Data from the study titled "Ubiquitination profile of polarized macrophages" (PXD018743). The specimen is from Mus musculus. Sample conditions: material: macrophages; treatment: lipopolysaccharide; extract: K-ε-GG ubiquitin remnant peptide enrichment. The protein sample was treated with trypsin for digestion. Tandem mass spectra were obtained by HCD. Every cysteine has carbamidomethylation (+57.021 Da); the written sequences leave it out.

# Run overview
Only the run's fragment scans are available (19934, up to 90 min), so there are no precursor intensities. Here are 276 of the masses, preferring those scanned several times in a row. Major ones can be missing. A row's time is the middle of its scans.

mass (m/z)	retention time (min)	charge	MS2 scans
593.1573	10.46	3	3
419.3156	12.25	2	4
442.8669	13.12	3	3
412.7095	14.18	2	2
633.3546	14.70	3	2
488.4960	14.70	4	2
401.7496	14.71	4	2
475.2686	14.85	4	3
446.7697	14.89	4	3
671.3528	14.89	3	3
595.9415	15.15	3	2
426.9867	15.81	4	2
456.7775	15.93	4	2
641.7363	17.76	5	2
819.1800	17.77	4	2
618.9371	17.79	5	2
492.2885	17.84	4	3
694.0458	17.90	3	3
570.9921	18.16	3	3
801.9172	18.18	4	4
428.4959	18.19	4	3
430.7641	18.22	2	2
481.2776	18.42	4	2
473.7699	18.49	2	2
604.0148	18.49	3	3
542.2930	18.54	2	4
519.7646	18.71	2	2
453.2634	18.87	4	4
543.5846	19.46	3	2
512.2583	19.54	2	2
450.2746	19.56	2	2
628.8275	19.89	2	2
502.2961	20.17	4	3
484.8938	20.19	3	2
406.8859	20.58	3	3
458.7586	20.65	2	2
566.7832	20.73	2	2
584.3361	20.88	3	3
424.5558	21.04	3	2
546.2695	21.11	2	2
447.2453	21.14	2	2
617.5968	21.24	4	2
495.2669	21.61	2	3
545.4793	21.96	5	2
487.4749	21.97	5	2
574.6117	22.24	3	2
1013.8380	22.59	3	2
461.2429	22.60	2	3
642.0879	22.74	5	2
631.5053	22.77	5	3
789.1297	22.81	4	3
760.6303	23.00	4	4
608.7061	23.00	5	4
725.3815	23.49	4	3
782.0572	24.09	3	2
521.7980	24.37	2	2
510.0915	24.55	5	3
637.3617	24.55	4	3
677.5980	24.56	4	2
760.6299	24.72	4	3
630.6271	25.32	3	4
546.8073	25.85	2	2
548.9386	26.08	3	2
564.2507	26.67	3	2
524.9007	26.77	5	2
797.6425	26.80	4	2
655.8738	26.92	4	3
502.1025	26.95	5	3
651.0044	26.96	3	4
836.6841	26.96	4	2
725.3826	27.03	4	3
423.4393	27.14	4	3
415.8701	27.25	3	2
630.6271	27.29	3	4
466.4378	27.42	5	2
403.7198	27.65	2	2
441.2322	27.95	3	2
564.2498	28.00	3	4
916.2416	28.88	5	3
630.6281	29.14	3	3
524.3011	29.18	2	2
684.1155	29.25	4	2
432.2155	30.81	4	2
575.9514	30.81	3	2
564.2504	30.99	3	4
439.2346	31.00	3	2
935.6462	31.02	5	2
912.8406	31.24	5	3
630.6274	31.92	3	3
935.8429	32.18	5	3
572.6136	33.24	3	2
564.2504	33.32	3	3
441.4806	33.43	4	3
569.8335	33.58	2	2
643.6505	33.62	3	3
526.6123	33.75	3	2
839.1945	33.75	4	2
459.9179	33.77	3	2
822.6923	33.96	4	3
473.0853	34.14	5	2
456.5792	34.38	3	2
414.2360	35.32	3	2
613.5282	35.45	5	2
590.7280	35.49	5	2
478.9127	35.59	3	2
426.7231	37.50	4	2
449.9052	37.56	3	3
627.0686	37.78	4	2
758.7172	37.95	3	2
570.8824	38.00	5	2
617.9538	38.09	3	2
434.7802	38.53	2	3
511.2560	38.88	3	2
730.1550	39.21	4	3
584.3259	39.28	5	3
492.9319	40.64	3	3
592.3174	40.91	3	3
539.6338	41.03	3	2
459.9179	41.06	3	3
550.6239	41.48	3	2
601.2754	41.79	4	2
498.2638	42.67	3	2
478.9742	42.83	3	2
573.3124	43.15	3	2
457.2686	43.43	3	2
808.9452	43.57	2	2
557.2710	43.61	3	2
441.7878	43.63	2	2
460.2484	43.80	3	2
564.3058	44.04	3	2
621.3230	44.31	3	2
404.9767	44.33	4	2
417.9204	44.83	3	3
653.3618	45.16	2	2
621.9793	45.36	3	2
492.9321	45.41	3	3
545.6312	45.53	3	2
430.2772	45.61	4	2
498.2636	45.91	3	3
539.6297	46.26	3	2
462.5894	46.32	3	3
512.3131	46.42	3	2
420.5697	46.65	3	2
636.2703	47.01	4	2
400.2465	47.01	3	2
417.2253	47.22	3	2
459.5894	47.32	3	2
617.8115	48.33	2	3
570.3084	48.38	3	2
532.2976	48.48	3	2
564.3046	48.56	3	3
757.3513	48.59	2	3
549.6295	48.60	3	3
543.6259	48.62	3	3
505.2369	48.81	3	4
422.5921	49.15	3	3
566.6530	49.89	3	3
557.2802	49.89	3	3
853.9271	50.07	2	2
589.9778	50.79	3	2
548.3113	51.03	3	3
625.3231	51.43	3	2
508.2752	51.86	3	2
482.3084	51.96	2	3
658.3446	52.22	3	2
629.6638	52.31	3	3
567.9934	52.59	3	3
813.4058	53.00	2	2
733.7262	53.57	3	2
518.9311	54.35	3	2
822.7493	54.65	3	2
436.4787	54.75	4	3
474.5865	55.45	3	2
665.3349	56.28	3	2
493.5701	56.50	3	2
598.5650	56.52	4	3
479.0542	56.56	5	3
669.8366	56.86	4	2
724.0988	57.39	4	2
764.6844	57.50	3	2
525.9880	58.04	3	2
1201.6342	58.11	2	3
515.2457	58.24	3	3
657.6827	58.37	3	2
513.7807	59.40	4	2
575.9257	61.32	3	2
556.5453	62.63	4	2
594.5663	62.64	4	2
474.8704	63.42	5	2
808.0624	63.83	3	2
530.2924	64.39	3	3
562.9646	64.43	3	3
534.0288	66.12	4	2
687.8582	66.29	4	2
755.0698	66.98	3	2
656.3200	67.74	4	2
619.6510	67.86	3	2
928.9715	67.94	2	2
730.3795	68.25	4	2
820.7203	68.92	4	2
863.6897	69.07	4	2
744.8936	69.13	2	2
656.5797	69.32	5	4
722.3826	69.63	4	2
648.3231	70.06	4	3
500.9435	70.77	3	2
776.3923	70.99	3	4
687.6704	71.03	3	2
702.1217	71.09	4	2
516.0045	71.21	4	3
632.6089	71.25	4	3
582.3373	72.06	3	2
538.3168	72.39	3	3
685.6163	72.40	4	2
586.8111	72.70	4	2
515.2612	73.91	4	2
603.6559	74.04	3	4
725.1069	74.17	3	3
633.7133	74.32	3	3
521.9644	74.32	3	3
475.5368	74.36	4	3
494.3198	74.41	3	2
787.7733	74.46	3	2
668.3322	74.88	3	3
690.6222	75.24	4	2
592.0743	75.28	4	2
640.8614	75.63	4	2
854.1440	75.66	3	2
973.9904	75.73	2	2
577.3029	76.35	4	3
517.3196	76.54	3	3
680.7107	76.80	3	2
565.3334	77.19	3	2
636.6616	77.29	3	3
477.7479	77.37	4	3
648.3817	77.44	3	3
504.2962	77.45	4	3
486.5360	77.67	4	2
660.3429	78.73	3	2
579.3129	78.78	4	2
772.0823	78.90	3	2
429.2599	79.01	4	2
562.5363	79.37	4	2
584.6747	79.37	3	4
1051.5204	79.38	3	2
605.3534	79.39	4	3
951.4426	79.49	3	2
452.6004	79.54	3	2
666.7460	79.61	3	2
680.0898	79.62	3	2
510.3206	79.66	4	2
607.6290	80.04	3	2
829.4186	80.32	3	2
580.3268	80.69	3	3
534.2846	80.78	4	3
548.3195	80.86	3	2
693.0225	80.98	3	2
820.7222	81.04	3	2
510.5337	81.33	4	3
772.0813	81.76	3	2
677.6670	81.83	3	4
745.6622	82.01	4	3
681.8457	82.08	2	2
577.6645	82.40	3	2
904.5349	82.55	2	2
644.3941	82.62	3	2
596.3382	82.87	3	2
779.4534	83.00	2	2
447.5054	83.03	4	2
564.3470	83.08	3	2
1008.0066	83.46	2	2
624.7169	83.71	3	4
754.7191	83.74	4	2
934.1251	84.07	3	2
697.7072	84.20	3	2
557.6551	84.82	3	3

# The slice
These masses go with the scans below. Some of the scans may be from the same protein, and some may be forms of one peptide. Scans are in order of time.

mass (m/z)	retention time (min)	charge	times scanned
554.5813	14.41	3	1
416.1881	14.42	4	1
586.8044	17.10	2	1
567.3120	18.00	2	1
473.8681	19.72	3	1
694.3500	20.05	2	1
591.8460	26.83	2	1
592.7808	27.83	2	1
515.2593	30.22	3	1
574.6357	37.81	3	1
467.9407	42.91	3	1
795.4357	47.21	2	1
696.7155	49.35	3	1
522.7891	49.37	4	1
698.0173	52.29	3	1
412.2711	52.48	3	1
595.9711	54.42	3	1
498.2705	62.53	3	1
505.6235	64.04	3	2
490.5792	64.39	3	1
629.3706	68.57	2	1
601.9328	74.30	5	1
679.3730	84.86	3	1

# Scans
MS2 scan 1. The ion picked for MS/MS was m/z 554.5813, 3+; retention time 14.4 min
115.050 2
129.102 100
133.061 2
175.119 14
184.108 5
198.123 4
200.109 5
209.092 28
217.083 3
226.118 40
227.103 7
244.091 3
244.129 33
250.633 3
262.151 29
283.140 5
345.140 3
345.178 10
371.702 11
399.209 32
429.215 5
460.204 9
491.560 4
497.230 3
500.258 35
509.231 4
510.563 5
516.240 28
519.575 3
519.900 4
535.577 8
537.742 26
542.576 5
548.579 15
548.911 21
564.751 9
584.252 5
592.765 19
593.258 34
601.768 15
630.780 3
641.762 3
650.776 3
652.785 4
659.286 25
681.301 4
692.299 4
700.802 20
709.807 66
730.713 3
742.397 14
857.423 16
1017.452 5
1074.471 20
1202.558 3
Annotation: 175.119 -> y(1), 262.151 -> y(2), 399.209 -> y(3), 200.109 -> y(3)++, 500.258 -> y(4), 250.633 -> y(4)++, 742.397 -> y(5), 371.702 -> y(5)++, 857.423 -> y(6), 429.215 -> y(6)++, 1017.452 -> y(7), 509.231 -> y(7)++, 1074.471 -> y(8), 537.742 -> y(8)++, 601.768 -> y(9)++, 659.286 -> y(10)++, 709.807 -> y(11)++, 516.240 -> y(12)+++, 244.129 -> b(2), 345.178 -> b(3), 460.204 -> b(4), 700.802 -> b(11)++, 592.765 -> y(9)-H2O++, 593.258 -> y(9)-NH3++, 650.776 -> y(10)-NH3++, 226.118 -> b(2)-H2O, 227.103 -> b(2)-NH3, 548.579 -> precursor-H2O+++, 548.911 -> precursor-NH3+++, 217.083 -> TD internal, 244.091 -> DQ internal, 345.140 -> TDQ internal
Proposed peptide: DKTDQGCDK[GG]THSR, 99%

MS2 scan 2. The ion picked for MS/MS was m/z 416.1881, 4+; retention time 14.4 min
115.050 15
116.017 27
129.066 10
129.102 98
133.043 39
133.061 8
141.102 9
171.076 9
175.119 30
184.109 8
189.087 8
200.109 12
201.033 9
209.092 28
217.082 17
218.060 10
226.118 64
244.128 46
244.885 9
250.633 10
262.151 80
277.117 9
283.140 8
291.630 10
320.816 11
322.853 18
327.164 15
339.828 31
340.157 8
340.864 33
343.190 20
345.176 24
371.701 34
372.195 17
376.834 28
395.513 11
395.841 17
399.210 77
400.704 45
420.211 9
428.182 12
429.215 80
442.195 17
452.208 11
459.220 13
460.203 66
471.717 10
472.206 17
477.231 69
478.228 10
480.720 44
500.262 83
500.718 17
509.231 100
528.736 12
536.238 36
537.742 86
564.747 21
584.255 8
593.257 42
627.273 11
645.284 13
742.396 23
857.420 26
Same neutral mass as scan 1, at another charge and at about the same time. The peaks in common include scan 1's y(4), y(4)++, y(5), y(5)++, y(6), y(6)++, y(7)++ and y(8)++.
Annotation: 175.119 -> y(1), 262.151 -> y(2), 399.210 -> y(3), 200.109 -> y(3)++, 500.262 -> y(4), 250.633 -> y(4)++, 742.396 -> y(5), 371.701 -> y(5)++, 857.420 -> y(6), 429.215 -> y(6)++, 509.231 -> y(7)++, 537.742 -> y(8)++, 244.128 -> b(2), 345.176 -> b(3), 460.203 -> b(4), 645.284 -> b(6), 420.211 -> y(6)-H2O++, 500.718 -> y(7)-NH3++, 528.736 -> y(8)-H2O++, 593.257 -> y(9)-NH3++, 226.118 -> b(2)-H2O, 327.164 -> b(3)-H2O, 442.195 -> b(4)-H2O, 627.273 -> b(6)-H2O, 189.087 -> TD-CO internal, 217.082 -> TD internal, 218.060 -> GC internal, 459.220 -> DK[GG]T internal, 133.043 -> imm. C(cam)
Proposed peptide: DKTDQGCDK[GG]THSR, 99%

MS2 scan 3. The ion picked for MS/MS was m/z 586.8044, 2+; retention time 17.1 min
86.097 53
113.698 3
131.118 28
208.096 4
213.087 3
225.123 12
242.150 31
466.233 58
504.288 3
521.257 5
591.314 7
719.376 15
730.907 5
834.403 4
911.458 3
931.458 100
Annotation: 504.288 -> y(3), 591.314 -> y(4), 719.376 -> y(5), 834.403 -> y(6), 931.458 -> y(7), 466.233 -> y(7)++, 242.150 -> b(2), 911.458 -> b(7), 521.257 -> y(8)-H2O++, 225.123 -> b(2)-NH3, 213.087 -> PD internal, 86.097 -> imm. L/I
Proposed peptide: LQPDQSK[GG]SR, 99%

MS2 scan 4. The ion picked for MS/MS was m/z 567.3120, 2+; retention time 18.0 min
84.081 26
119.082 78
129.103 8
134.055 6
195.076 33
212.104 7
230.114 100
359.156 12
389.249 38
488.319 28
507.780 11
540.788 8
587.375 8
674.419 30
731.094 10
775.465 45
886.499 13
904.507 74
Annotation: 389.249 -> y(2), 488.319 -> y(3), 674.419 -> y(5), 775.465 -> y(6), 904.507 -> y(7), 230.114 -> b(2), 359.156 -> b(3), 129.103 -> y(1)-H2O, 886.499 -> y(7)-H2O, 507.780 -> y(8)-H2O++, 212.104 -> b(2)-H2O, 84.081 -> imm. K-NH3
Proposed peptide: TQETSVVK[GG]K, 95%

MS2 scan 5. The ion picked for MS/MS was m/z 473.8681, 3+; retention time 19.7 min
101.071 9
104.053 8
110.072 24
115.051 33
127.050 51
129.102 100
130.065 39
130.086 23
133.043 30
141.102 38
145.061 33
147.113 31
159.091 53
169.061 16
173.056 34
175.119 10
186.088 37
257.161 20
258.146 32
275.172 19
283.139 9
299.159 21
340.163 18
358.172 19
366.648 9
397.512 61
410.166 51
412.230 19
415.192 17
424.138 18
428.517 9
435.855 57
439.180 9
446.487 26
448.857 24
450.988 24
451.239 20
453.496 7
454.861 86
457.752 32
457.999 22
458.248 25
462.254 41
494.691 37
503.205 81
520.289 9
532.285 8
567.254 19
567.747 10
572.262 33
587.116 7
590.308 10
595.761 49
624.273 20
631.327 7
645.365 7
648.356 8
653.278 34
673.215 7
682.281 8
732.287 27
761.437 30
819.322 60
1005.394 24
Annotation: 147.113 -> y(1), 275.172 -> y(2), 412.230 -> y(3), 572.262 -> y(4), 732.287 -> y(5), 366.648 -> y(5)++, 819.322 -> y(6), 410.166 -> y(6)++, 1005.394 -> y(7), 503.205 -> y(7)++, 624.273 -> y(8)++, 454.861 -> y(9)+++, 173.056 -> b(2), 415.192 -> b(3), 129.102 -> y(1)-H2O, 130.086 -> y(1)-NH3, 257.161 -> y(2)-H2O, 258.146 -> y(2)-NH3, 494.691 -> y(7)-NH3++, 145.061 -> a(2), 101.071 -> imm. Q, 110.072 -> imm. H, 133.043 -> imm. C(cam), 159.091 -> imm. W
Proposed peptide: GDK[GG]WSCCHQK, 99%

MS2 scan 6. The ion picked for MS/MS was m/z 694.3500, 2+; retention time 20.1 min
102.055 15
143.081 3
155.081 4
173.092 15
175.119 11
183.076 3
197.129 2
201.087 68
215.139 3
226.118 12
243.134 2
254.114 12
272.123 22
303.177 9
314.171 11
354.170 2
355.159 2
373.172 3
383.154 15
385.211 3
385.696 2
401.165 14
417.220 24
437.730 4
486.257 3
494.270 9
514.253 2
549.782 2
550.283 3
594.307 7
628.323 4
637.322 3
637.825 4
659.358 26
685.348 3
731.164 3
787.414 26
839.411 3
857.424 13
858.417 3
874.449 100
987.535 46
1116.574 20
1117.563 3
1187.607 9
Annotation: 175.119 -> y(1), 303.177 -> y(2), 417.220 -> y(3), 659.358 -> y(4), 787.414 -> y(5), 874.449 -> y(6), 437.730 -> y(6)++, 987.535 -> y(7), 494.270 -> y(7)++, 1116.574 -> y(8), 1187.607 -> y(9), 594.307 -> y(9)++, 201.087 -> b(2), 272.123 -> b(3), 401.165 -> b(4), 514.253 -> b(5), 385.696 -> y(5)-NH3++, 857.424 -> y(6)-NH3, 549.782 -> y(8)-H2O++, 550.283 -> y(8)-NH3++, 183.076 -> b(2)-H2O, 254.114 -> b(3)-H2O, 383.154 -> b(4)-H2O, 102.055 -> a(1), 173.092 -> a(2), 373.172 -> a(4), 486.257 -> a(5), 685.348 -> precursor-H2O++, 143.081 -> AA internal, 215.139 -> EL-CO internal, 243.134 -> EL internal, 314.171 -> AEL internal
Proposed peptide: EAAELSQK[GG]NQR, 99%

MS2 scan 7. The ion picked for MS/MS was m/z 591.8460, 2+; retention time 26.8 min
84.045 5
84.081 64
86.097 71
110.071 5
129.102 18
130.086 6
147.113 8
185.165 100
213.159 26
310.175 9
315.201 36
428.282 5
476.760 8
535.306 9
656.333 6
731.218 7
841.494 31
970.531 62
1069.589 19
Annotation: 147.113 -> y(1), 315.201 -> y(3), 428.282 -> y(4), 841.494 -> y(7), 970.531 -> y(8), 1069.589 -> y(9), 535.306 -> y(9)++, 213.159 -> b(2), 129.102 -> y(1)-H2O, 130.086 -> y(1)-NH3, 476.760 -> y(8)-H2O++, 185.165 -> a(2), 84.045 -> imm. E-H2O, 84.081 -> imm. K-NH3, 86.097 -> imm. L/I
Proposed peptide: IVEGK[GG]NLPAK, 99%

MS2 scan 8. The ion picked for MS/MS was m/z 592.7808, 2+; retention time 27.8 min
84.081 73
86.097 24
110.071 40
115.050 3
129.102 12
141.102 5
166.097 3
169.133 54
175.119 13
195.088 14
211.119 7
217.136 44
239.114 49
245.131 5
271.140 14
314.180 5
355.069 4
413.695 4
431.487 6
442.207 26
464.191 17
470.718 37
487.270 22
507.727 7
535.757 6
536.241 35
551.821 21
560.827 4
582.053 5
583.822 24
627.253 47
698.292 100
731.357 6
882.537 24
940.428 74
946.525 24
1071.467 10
Annotation: 175.119 -> y(1), 464.191 -> y(3), 627.253 -> y(4), 698.292 -> y(5), 940.428 -> y(6), 470.718 -> y(6)++, 1071.467 -> y(7), 536.241 -> y(7)++, 245.131 -> b(2), 487.270 -> b(3), 271.140 -> b(4)-NH3++, 217.136 -> a(2), 314.180 -> K[GG]A internal, 86.097 -> imm. L/I
Proposed peptide: LMK[GG]AYCER, 99%

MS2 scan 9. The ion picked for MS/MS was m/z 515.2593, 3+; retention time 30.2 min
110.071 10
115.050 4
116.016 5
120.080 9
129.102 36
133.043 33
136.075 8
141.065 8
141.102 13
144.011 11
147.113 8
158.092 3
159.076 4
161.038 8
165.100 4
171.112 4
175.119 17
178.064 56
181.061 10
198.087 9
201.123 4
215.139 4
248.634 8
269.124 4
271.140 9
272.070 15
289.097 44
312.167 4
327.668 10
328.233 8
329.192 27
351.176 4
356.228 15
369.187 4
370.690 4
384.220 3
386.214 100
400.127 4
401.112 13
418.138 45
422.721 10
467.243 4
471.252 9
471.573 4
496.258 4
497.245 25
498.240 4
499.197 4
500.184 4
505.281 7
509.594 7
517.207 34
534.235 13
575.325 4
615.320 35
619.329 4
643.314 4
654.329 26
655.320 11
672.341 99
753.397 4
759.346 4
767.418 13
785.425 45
Annotation: 175.119 -> y(1), 329.192 -> y(3), 165.100 -> y(3)++, 386.214 -> y(4), 615.320 -> y(6), 672.341 -> y(7), 785.425 -> y(8), 289.097 -> b(2), 418.138 -> b(3), 517.207 -> b(4), 759.346 -> b(5), 158.092 -> y(1)-NH3, 312.167 -> y(3)-NH3, 369.187 -> y(4)-NH3, 497.245 -> y(5)-NH3, 654.329 -> y(7)-H2O, 655.320 -> y(7)-NH3, 327.668 -> y(7)-H2O++, 767.418 -> y(8)-H2O, 505.281 -> y(9)-H2O++, 619.329 -> y(11)-H2O++, 272.070 -> b(2)-NH3, 400.127 -> b(3)-H2O, 401.112 -> b(3)-NH3, 499.197 -> b(4)-H2O, 500.184 -> b(4)-NH3, 133.043 -> a(1), 141.065 -> GT-H2O internal, 159.076 -> GT internal, 171.112 -> LG internal, 328.233 -> K[GG]L-CO internal, 356.228 -> K[GG]L internal, 471.252 -> EVK[GG] internal
Proposed peptide: CQEVK[GG]LGTQGPGR, 99%

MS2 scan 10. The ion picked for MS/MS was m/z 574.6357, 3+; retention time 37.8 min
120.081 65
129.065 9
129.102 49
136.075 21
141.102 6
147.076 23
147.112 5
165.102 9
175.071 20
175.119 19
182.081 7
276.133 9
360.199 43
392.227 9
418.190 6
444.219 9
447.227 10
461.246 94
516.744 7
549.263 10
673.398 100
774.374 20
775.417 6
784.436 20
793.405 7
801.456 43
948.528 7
Annotation: 175.119 -> y(1), 360.199 -> y(3), 461.246 -> y(4), 673.398 -> y(6), 801.456 -> y(7), 948.528 -> y(8), 175.071 -> b(2), 418.190 -> b(4), 774.374 -> b(6), 444.219 -> y(4)-NH3, 784.436 -> y(7)-NH3, 392.227 -> y(7)-H2O++, 516.744 -> b(8)-NH3++, 147.076 -> a(2), 276.133 -> FQ internal, 120.081 -> imm. F
Proposed peptide: SSKDNK[GG]FQVITGQR, 95%

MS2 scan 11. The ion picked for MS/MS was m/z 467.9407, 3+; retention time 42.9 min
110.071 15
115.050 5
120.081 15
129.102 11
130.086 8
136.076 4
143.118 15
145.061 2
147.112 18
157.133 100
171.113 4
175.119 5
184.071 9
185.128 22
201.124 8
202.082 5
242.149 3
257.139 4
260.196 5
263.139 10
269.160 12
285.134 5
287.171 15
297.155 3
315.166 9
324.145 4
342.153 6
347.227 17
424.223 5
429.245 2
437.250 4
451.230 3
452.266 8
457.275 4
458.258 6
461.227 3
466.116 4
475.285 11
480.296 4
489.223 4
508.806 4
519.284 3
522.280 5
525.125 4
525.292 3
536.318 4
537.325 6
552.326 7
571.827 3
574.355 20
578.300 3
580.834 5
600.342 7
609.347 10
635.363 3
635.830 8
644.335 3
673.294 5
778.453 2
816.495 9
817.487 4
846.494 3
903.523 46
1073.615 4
Annotation: 147.112 -> y(1), 260.196 -> y(2), 347.227 -> y(3), 475.285 -> y(4), 574.355 -> y(5), 816.495 -> y(6), 903.523 -> y(7), 452.266 -> y(7)++, 508.806 -> y(8)++, 580.834 -> y(10)++, 609.347 -> y(11)++, 185.128 -> b(2), 242.149 -> b(3), 129.102 -> y(1)-H2O, 130.086 -> y(1)-NH3, 457.275 -> y(4)-H2O, 458.258 -> y(4)-NH3, 571.827 -> y(10)-H2O++, 600.342 -> y(11)-H2O++, 519.284 -> b(10)-H2O++, 157.133 -> a(2), 143.118 -> LG-CO internal, 145.061 -> GS internal, 171.113 -> LG internal, 184.071 -> GSG-H2O internal, 201.124 -> IS internal, 202.082 -> GSG internal, 297.155 -> VQS-H2O internal, 315.166 -> VQS internal, 429.245 -> SK[GG]V internal
Proposed peptide: ALGSGISK[GG]VQSLK, 99%

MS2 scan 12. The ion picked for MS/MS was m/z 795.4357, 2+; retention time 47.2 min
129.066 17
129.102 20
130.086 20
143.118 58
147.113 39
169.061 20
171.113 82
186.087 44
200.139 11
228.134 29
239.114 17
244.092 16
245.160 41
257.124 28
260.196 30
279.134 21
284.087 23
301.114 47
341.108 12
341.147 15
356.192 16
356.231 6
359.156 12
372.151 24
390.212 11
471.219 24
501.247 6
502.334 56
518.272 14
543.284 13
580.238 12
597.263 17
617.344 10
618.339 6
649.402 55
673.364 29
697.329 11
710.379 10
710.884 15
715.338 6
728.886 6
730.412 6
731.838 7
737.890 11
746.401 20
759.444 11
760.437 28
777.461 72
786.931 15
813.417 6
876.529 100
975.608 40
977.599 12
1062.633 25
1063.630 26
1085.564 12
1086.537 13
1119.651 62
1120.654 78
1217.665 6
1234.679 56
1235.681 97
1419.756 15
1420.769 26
Annotation: 147.113 -> y(1), 260.196 -> y(2), 502.334 -> y(3), 649.402 -> y(4), 777.461 -> y(5), 876.529 -> y(6), 1062.633 -> y(8), 1119.651 -> y(9), 1234.679 -> y(10), 1419.756 -> y(12), 710.379 -> y(12)++, 171.113 -> b(2), 228.134 -> b(3), 356.192 -> b(4), 471.219 -> b(5), 813.417 -> b(9), 129.102 -> y(1)-H2O, 130.086 -> y(1)-NH3, 760.437 -> y(5)-NH3, 673.364 -> y(11)-NH3++, 597.263 -> b(7)-H2O, 143.118 -> a(2), 200.139 -> a(3), 129.066 -> AG internal, 186.087 -> GQ internal, 244.092 -> QD internal, 257.124 -> AGQ internal, 301.114 -> GQD internal, 356.231 -> K[GG]I internal, 359.156 -> DGSV internal, 372.151 -> AGQD internal, 390.212 -> FK[GG] internal, 518.272 -> QFK[GG] internal, 617.344 -> VQFK[GG] internal, 710.884 -> y(12)++ isotope, 1063.630 -> y(8) isotope, 1120.654 -> y(9) isotope
Proposed peptide: VAGQDGSVVQFK[GG]IK, 99%

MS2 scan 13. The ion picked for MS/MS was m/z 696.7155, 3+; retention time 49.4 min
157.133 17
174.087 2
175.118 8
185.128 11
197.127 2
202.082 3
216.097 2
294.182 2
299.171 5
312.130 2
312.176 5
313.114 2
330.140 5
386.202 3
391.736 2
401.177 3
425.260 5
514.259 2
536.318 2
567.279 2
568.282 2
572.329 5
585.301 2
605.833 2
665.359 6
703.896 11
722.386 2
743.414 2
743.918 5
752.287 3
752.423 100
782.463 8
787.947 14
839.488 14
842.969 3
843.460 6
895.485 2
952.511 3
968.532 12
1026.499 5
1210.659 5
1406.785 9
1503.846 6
Annotation: 175.118 -> y(1), 312.176 -> y(2), 425.260 -> y(3), 572.329 -> y(4), 782.463 -> y(6), 391.736 -> y(6)++, 839.488 -> y(7), 968.532 -> y(8), 1210.659 -> y(9), 605.833 -> y(9)++, 1406.785 -> y(11), 703.896 -> y(11)++, 1503.846 -> y(12), 752.423 -> y(12)++, 787.947 -> y(13)++, 895.485 -> y(15)++, 952.511 -> y(16)++, 185.128 -> b(2), 299.171 -> b(3), 386.202 -> b(4), 514.259 -> b(5), 585.301 -> b(6), 743.414 -> y(12)-H2O++, 743.918 -> y(12)-NH3++, 842.969 -> y(14)-H2O++, 843.460 -> y(14)-NH3++, 567.279 -> b(6)-H2O, 157.133 -> a(2), 174.087 -> NS-CO internal, 197.127 -> PV internal, 202.082 -> NS internal, 216.097 -> SQ internal, 294.182 -> PPV internal, 312.130 -> NSQ-H2O internal, 330.140 -> NSQ internal, 401.177 -> NSQA internal, 536.318 -> PPVK[GG] internal, 665.359 -> PPVK[GG]E internal, 722.386 -> PPVK[GG]EG internal
Proposed peptide: ALNSQAPPVK[GG]EGPLFIHR, 99%

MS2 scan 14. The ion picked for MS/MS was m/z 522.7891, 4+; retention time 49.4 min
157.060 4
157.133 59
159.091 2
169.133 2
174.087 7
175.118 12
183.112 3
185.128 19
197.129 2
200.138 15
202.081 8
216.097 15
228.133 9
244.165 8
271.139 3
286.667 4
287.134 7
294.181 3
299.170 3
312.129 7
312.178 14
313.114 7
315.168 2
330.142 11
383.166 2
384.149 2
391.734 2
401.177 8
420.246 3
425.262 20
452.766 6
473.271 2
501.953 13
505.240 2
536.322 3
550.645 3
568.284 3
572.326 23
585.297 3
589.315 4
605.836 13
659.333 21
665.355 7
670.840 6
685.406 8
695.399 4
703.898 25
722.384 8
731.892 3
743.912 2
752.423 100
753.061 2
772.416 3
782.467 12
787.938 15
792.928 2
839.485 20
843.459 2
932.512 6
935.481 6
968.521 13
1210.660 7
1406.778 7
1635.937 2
Same neutral mass as scan 13, at another charge and at about the same time. Shared peaks include scan 13's y(7), y(8), y(9), y(9)++, y(11), y(11)++, y(12)++ and y(13)++.
Annotation: 175.118 -> y(1), 312.178 -> y(2), 425.262 -> y(3), 572.326 -> y(4), 286.667 -> y(4)++, 685.406 -> y(5), 782.467 -> y(6), 391.734 -> y(6)++, 839.485 -> y(7), 420.246 -> y(7)++, 968.521 -> y(8), 1210.660 -> y(9), 605.836 -> y(9)++, 1406.778 -> y(11), 703.898 -> y(11)++, 752.423 -> y(12)++, 501.953 -> y(12)+++, 787.938 -> y(13)++, 185.128 -> b(2), 299.170 -> b(3), 585.297 -> b(6), 743.912 -> y(12)-NH3++, 843.459 -> y(14)-NH3++, 157.133 -> a(2), 169.133 -> PV-CO internal, 174.087 -> NS-CO internal, 197.129 -> PV internal, 200.138 -> LN-CO internal, 202.081 -> NS internal, 216.097 -> SQ internal, 228.133 -> LN internal, 287.134 -> SQA internal, 294.181 -> PPV internal, 312.129 -> NSQ-H2O internal, 315.168 -> LNS internal, 330.142 -> NSQ internal, 401.177 -> NSQA internal, 665.355 -> PPVK[GG]E internal, 722.384 -> PPVK[GG]EG internal
Proposed peptide: ALNSQAPPVK[GG]EGPLFIHR, 99%

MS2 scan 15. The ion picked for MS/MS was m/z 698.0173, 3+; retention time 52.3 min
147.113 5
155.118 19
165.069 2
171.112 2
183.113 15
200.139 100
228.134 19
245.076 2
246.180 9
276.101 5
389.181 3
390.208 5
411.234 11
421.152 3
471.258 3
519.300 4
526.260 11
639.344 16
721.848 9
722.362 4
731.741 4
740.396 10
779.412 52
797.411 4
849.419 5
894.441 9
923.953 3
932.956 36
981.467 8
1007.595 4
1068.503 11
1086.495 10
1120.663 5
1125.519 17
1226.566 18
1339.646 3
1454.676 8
Annotation: 147.113 -> y(1), 246.180 -> y(2), 519.300 -> y(4), 779.412 -> y(6), 390.208 -> y(6)++, 894.441 -> y(7), 981.467 -> y(8), 1068.503 -> y(9), 1125.519 -> y(10), 1226.566 -> y(11), 1339.646 -> y(12), 1454.676 -> y(13), 932.956 -> y(16)++, 228.134 -> b(2), 200.139 -> a(2), 411.234 -> PAK[GG] internal, 421.152 -> PYC internal, 471.258 -> K[GG]DI internal, 526.260 -> PAK[GG]D internal, 639.344 -> PAK[GG]DI internal, 740.396 -> PAK[GG]DIT internal
Proposed peptide: NLPAK[GG]DITGSSDPYCIVK, 99%

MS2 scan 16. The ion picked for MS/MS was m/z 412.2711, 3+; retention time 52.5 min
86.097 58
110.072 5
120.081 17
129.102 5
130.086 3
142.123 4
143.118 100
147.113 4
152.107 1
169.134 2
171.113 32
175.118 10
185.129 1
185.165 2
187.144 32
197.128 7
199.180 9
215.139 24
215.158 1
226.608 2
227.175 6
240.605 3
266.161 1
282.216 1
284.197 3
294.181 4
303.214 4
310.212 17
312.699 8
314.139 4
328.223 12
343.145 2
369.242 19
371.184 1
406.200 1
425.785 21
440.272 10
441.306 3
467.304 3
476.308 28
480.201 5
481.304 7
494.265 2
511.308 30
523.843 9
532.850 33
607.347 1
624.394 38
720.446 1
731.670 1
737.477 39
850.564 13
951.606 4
Annotation: 175.118 -> y(1), 303.214 -> y(2), 440.272 -> y(3), 511.308 -> y(4), 624.394 -> y(5), 312.699 -> y(5)++, 737.477 -> y(6), 369.242 -> y(6)++, 850.564 -> y(7), 425.785 -> y(7)++, 951.606 -> y(8), 476.308 -> y(8)++, 532.850 -> y(9)++, 171.113 -> b(2), 284.197 -> b(3), 720.446 -> y(6)-NH3, 467.304 -> y(8)-H2O++, 523.843 -> y(9)-H2O++, 143.118 -> a(2), 185.129 -> LA internal, 187.144 -> LT-CO internal, 197.128 -> LT-H2O internal, 199.180 -> IL-CO internal, 215.139 -> LT internal, 227.175 -> IL internal, 266.161 -> HK internal, 310.212 -> LTI-H2O internal, 328.223 -> LTI internal, 441.306 -> LTIL internal, 86.097 -> imm. L/I, 110.072 -> imm. H
Proposed peptide: AVLTILLAHKR, 99%

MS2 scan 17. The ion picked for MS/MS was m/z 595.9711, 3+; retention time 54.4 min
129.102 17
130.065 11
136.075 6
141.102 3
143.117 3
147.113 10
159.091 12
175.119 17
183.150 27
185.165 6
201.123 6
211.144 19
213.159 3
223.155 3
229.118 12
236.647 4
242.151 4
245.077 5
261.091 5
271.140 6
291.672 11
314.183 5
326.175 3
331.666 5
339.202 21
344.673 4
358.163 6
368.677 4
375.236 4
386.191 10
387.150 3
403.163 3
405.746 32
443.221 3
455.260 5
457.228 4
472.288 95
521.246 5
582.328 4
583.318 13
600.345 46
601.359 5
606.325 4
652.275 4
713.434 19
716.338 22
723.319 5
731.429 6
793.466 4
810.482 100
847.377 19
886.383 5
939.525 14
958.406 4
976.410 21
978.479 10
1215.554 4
Annotation: 175.119 -> y(1), 375.236 -> y(3), 472.288 -> y(4), 236.647 -> y(4)++, 600.345 -> y(5), 713.434 -> y(6), 810.482 -> y(7), 405.746 -> y(7)++, 939.525 -> y(8), 314.183 -> b(2), 443.221 -> b(3), 716.338 -> b(5), 847.377 -> b(6), 976.410 -> b(7), 455.260 -> y(4)-NH3, 582.328 -> y(5)-H2O, 583.318 -> y(5)-NH3, 291.672 -> y(5)-H2O++, 793.466 -> y(7)-NH3, 958.406 -> b(7)-H2O, 183.150 -> PL-CO internal, 201.123 -> TV internal, 211.144 -> PL internal, 242.151 -> LQ internal, 261.091 -> ME internal, 339.202 -> PLQ internal, 403.163 -> ESW internal, 159.091 -> imm. W
Proposed peptide: AK[GG]ESWMEPLQPTVR, 99%

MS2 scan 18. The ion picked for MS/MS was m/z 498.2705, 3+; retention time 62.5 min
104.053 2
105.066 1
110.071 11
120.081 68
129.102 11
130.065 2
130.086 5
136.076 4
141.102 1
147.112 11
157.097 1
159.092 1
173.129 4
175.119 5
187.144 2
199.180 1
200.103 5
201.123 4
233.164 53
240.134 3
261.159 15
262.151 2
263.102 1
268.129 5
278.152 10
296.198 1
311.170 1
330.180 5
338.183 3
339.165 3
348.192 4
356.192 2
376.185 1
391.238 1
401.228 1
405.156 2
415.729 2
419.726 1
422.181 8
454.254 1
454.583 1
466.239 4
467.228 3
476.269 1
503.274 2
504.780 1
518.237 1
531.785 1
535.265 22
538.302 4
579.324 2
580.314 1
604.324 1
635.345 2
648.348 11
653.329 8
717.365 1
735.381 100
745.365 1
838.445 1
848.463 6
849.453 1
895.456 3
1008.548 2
Annotation: 147.112 -> y(1), 278.152 -> y(2), 391.238 -> y(3), 538.302 -> y(4), 653.329 -> y(5), 895.456 -> y(6), 1008.548 -> y(7), 504.780 -> y(7)++, 604.324 -> y(9)++, 356.192 -> b(4), 129.102 -> y(1)-H2O, 130.086 -> y(1)-NH3, 268.129 -> b(3)-NH3, 338.183 -> b(4)-H2O, 339.165 -> b(4)-NH3, 466.239 -> b(5)-H2O, 467.228 -> b(5)-NH3, 579.324 -> b(6)-H2O, 580.314 -> b(6)-NH3, 376.185 -> DFI internal, 104.053 -> imm. M, 120.081 -> imm. F
Proposed peptide: QGVAQLK[GG]DFIMK selected as M+1, 99%

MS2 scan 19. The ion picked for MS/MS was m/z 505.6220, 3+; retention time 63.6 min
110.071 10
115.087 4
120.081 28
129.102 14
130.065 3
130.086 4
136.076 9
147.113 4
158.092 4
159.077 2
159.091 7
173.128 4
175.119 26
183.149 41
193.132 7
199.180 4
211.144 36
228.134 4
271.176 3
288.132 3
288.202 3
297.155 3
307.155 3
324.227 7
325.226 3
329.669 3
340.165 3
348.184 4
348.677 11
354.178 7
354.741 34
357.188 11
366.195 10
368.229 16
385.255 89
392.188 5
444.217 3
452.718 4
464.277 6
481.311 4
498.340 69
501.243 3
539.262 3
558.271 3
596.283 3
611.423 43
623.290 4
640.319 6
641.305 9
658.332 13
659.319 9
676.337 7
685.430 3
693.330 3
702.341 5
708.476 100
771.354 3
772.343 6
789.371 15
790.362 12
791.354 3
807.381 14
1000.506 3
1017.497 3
Annotation: 175.119 -> y(1), 288.202 -> y(2), 385.255 -> y(3), 193.132 -> y(3)++, 498.340 -> y(4), 611.423 -> y(5), 708.476 -> y(6), 354.741 -> y(6)++, 676.337 -> b(5), 807.381 -> b(6), 452.718 -> b(7)++, 158.092 -> y(1)-NH3, 271.176 -> y(2)-NH3, 368.229 -> y(3)-NH3, 481.311 -> y(4)-NH3, 354.178 -> b(2)-NH3, 501.243 -> b(3)-NH3, 558.271 -> b(4)-NH3, 658.332 -> b(5)-H2O, 659.319 -> b(5)-NH3, 329.669 -> b(5)-H2O++, 789.371 -> b(6)-H2O, 159.077 -> GT internal, 183.149 -> PL-CO internal, 211.144 -> PL internal, 324.227 -> PLL internal, 120.081 -> imm. F
Proposed peptide: QK[GG]FGTMPLLPIR, 99%

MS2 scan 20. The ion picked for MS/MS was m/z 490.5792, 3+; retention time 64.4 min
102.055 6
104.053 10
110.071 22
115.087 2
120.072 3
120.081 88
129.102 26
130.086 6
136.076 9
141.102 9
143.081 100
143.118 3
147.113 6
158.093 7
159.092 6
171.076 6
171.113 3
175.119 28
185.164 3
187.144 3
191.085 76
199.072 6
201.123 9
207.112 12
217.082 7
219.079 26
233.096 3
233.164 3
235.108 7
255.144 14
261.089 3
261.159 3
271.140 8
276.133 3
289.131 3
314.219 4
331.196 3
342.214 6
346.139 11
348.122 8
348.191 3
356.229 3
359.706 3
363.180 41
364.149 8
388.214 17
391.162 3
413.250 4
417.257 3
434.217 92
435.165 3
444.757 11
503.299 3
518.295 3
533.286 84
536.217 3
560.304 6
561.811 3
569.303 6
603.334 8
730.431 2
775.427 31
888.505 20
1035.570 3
Annotation: 175.119 -> y(1), 363.180 -> y(3), 434.217 -> y(4), 533.286 -> y(5), 775.427 -> y(6), 388.214 -> y(6)++, 888.505 -> y(7), 444.757 -> y(7)++, 1035.570 -> y(8), 518.295 -> y(8)++, 561.811 -> y(9)++, 219.079 -> b(2), 348.122 -> b(3), 158.093 -> y(1)-NH3, 289.131 -> y(2)-NH3, 191.085 -> a(2), 143.118 -> VA-CO internal, 171.113 -> VA internal, 199.072 -> ES-H2O internal, 207.112 -> SF-CO internal, 217.082 -> ES internal, 233.096 -> ME-CO internal, 233.164 -> FL-CO internal, 235.108 -> SF internal, 261.089 -> ME internal, 261.159 -> FL internal, 314.219 -> K[GG]V-CO internal, 342.214 -> K[GG]V internal, 346.139 -> ESF-H2O internal, 348.191 -> SFL internal, 356.229 -> LK[GG] internal, 364.149 -> ESF internal, 413.250 -> K[GG]VA internal, 503.299 -> FLK[GG] internal, 102.055 -> imm. E, 104.053 -> imm. M, 120.081 -> imm. F
Proposed peptide: SMESFLK[GG]VAGMR, 99%

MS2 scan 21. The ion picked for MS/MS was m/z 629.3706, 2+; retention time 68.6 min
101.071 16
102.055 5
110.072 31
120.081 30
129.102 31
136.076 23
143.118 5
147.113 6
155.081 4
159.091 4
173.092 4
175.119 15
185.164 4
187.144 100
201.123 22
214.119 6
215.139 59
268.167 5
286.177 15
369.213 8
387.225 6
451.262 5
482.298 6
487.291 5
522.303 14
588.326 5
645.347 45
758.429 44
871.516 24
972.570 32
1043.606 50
Annotation: 175.119 -> y(1), 451.262 -> y(3), 588.326 -> y(4), 645.347 -> y(5), 758.429 -> y(6), 871.516 -> y(7), 972.570 -> y(8), 1043.606 -> y(9), 522.303 -> y(9)++, 215.139 -> b(2), 286.177 -> b(3), 387.225 -> b(4), 268.167 -> b(3)-H2O, 369.213 -> b(4)-H2O, 482.298 -> b(5)-H2O, 187.144 -> a(2), 155.081 -> AT-H2O internal, 173.092 -> AT internal, 110.072 -> imm. H, 136.076 -> imm. Y
Proposed peptide: TLATLIGHLYR, 99%

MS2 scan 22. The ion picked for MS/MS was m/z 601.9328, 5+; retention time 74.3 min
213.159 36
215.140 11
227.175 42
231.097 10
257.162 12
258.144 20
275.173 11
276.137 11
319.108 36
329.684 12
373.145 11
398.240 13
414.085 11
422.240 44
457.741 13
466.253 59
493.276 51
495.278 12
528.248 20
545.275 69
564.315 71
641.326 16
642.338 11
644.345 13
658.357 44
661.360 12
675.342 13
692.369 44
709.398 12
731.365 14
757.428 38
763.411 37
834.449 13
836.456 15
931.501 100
Annotation: 275.173 -> y(2), 422.240 -> y(3), 493.276 -> y(4), 564.315 -> y(5), 692.369 -> y(6), 763.411 -> y(7), 834.449 -> y(8), 931.501 -> y(9), 466.253 -> y(9)++, 227.175 -> b(2), 398.240 -> b(4), 545.275 -> b(5), 658.357 -> b(6), 757.428 -> b(7), 257.162 -> y(2)-H2O, 258.144 -> y(2)-NH3, 675.342 -> y(6)-NH3, 457.741 -> y(9)-NH3++, 528.248 -> b(5)-NH3, 641.326 -> b(6)-NH3, 213.159 -> IV internal, 319.108 -> GNM[Oxidation] internal
Proposed peptide: LLGNM[Oxidation]IVIVLGHHLGKDFTPAAQAAFQK, 90%

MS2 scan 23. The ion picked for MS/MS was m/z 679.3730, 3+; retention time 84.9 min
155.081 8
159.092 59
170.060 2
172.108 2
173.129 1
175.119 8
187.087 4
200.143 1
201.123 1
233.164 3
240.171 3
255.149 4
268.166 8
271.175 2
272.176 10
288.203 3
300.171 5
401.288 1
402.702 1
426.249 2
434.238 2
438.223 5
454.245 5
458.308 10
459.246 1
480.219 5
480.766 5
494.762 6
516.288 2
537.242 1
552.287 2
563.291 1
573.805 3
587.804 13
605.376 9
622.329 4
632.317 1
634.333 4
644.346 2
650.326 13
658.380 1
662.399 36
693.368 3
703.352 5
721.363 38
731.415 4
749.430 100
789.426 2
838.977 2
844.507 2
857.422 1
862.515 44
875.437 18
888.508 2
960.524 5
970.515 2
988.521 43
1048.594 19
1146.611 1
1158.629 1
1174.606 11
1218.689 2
Annotation: 175.119 -> y(1), 288.203 -> y(2), 401.288 -> y(3), 458.308 -> y(4), 605.376 -> y(5), 662.399 -> y(6), 749.430 -> y(7), 862.515 -> y(8), 1048.594 -> y(9), 1218.689 -> y(11), 658.380 -> y(12)++, 480.219 -> b(5), 537.242 -> b(6), 650.326 -> b(7), 721.363 -> b(8), 875.437 -> b(10), 438.223 -> b(10)++, 988.521 -> b(11), 494.762 -> b(11)++, 1174.606 -> b(12), 587.804 -> b(12)++, 644.346 -> b(13)++, 271.175 -> y(2)-NH3, 731.415 -> y(7)-H2O, 844.507 -> y(8)-H2O, 516.288 -> y(9)-NH3++, 632.317 -> b(7)-H2O, 703.352 -> b(8)-H2O, 857.422 -> b(10)-H2O, 970.515 -> b(11)-H2O, 622.329 -> a(7), 693.368 -> a(8), 960.524 -> a(11), 1146.611 -> a(12), 155.081 -> PG internal, 173.129 -> LS-CO internal, 201.123 -> LS internal, 268.166 -> PGL internal, 272.176 -> LW-CO internal, 300.171 -> LW internal, 454.245 -> PGLW internal, 563.291 -> PSHAGL internal, 159.092 -> imm. W
Proposed peptide: SPSHAGLAPGLWLSGFGLLR, 99%

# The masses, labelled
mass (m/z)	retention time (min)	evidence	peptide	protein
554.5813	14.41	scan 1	DKTDQGCDK[GG]THSR	Rasa4
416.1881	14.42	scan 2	DKTDQGCDK[GG]THSR	Rasa4
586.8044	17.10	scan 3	LQPDQSK[GG]SR	Rasa4
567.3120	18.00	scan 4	TQETSVVK[GG]K	Rasa4
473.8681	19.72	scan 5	GDK[GG]WSCCHQK	Rasa4
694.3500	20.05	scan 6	EAAELSQK[GG]NQR	Arap3
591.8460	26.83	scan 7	IVEGK[GG]NLPAK	Rasa4
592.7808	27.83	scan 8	LMK[GG]AYCER	Sumo2 (or a close relative)
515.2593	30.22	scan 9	CQEVK[GG]LGTQGPGR	Rasa4
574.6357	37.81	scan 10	SSKDNK[GG]FQVITGQR	Arap3
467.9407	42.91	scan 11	ALGSGISK[GG]VQSLK	Arap3
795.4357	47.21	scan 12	VAGQDGSVVQFK[GG]IK	Sumo2 (or a close relative)
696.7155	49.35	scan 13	ALNSQAPPVK[GG]EGPLFIHR	Rasa4
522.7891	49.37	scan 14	ALNSQAPPVK[GG]EGPLFIHR	Rasa4
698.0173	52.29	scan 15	NLPAK[GG]DITGSSDPYCIVK	Rasa4
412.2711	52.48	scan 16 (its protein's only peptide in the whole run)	AVLTILLAHKR	Zc3hc1 (rests on one peptide)
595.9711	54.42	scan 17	AK[GG]ESWMEPLQPTVR	Rasa4
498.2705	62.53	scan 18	QGVAQLK[GG]DFIMK selected as M+1	Rasa4
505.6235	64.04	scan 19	QK[GG]FGTMPLLPIR	Arap3
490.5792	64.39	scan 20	SMESFLK[GG]VAGMR	Rasa4
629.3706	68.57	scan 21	TLATLIGHLYR	Arap3
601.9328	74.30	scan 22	LLGNM[Oxidation]IVIVLGHHLGKDFTPAAQAAFQK	Hbb-b1 (or a close relative)
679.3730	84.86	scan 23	SPSHAGLAPGLWLSGFGLLR	Arap3

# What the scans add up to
- Scans 1, 2, 3, 4, 5, 7, 9, 13, 14, 15, 17, 18 and 20: 11 peptides of Ras GTPase-activating protein 4 (Rasa4, Q6PFQ7). These scans cover residues 11-33, 166-174, 234-242, 276-288, 350-361, 519-544, 559-576 and 688-710 of its 802 residues.
- Scans 6, 10, 11, 19, 21 and 23: 6 peptides of Arf-GAP with Rho-GAP domain, ANK repeat and PH domain-containing protein 3 (Arap3, Q8R5G7). These scans cover residues 337-350, 528-540, 805-824, 998-1008, 1026-1036 and 1340-1351 of its 1538 residues.
- Scans 8 and 12: 2 peptides of Small ubiquitin-related modifier 2 (Sumo2, P61957). These scans cover residues 22-35 and 43-50 of its 95 residues. Each could also come from a close relative.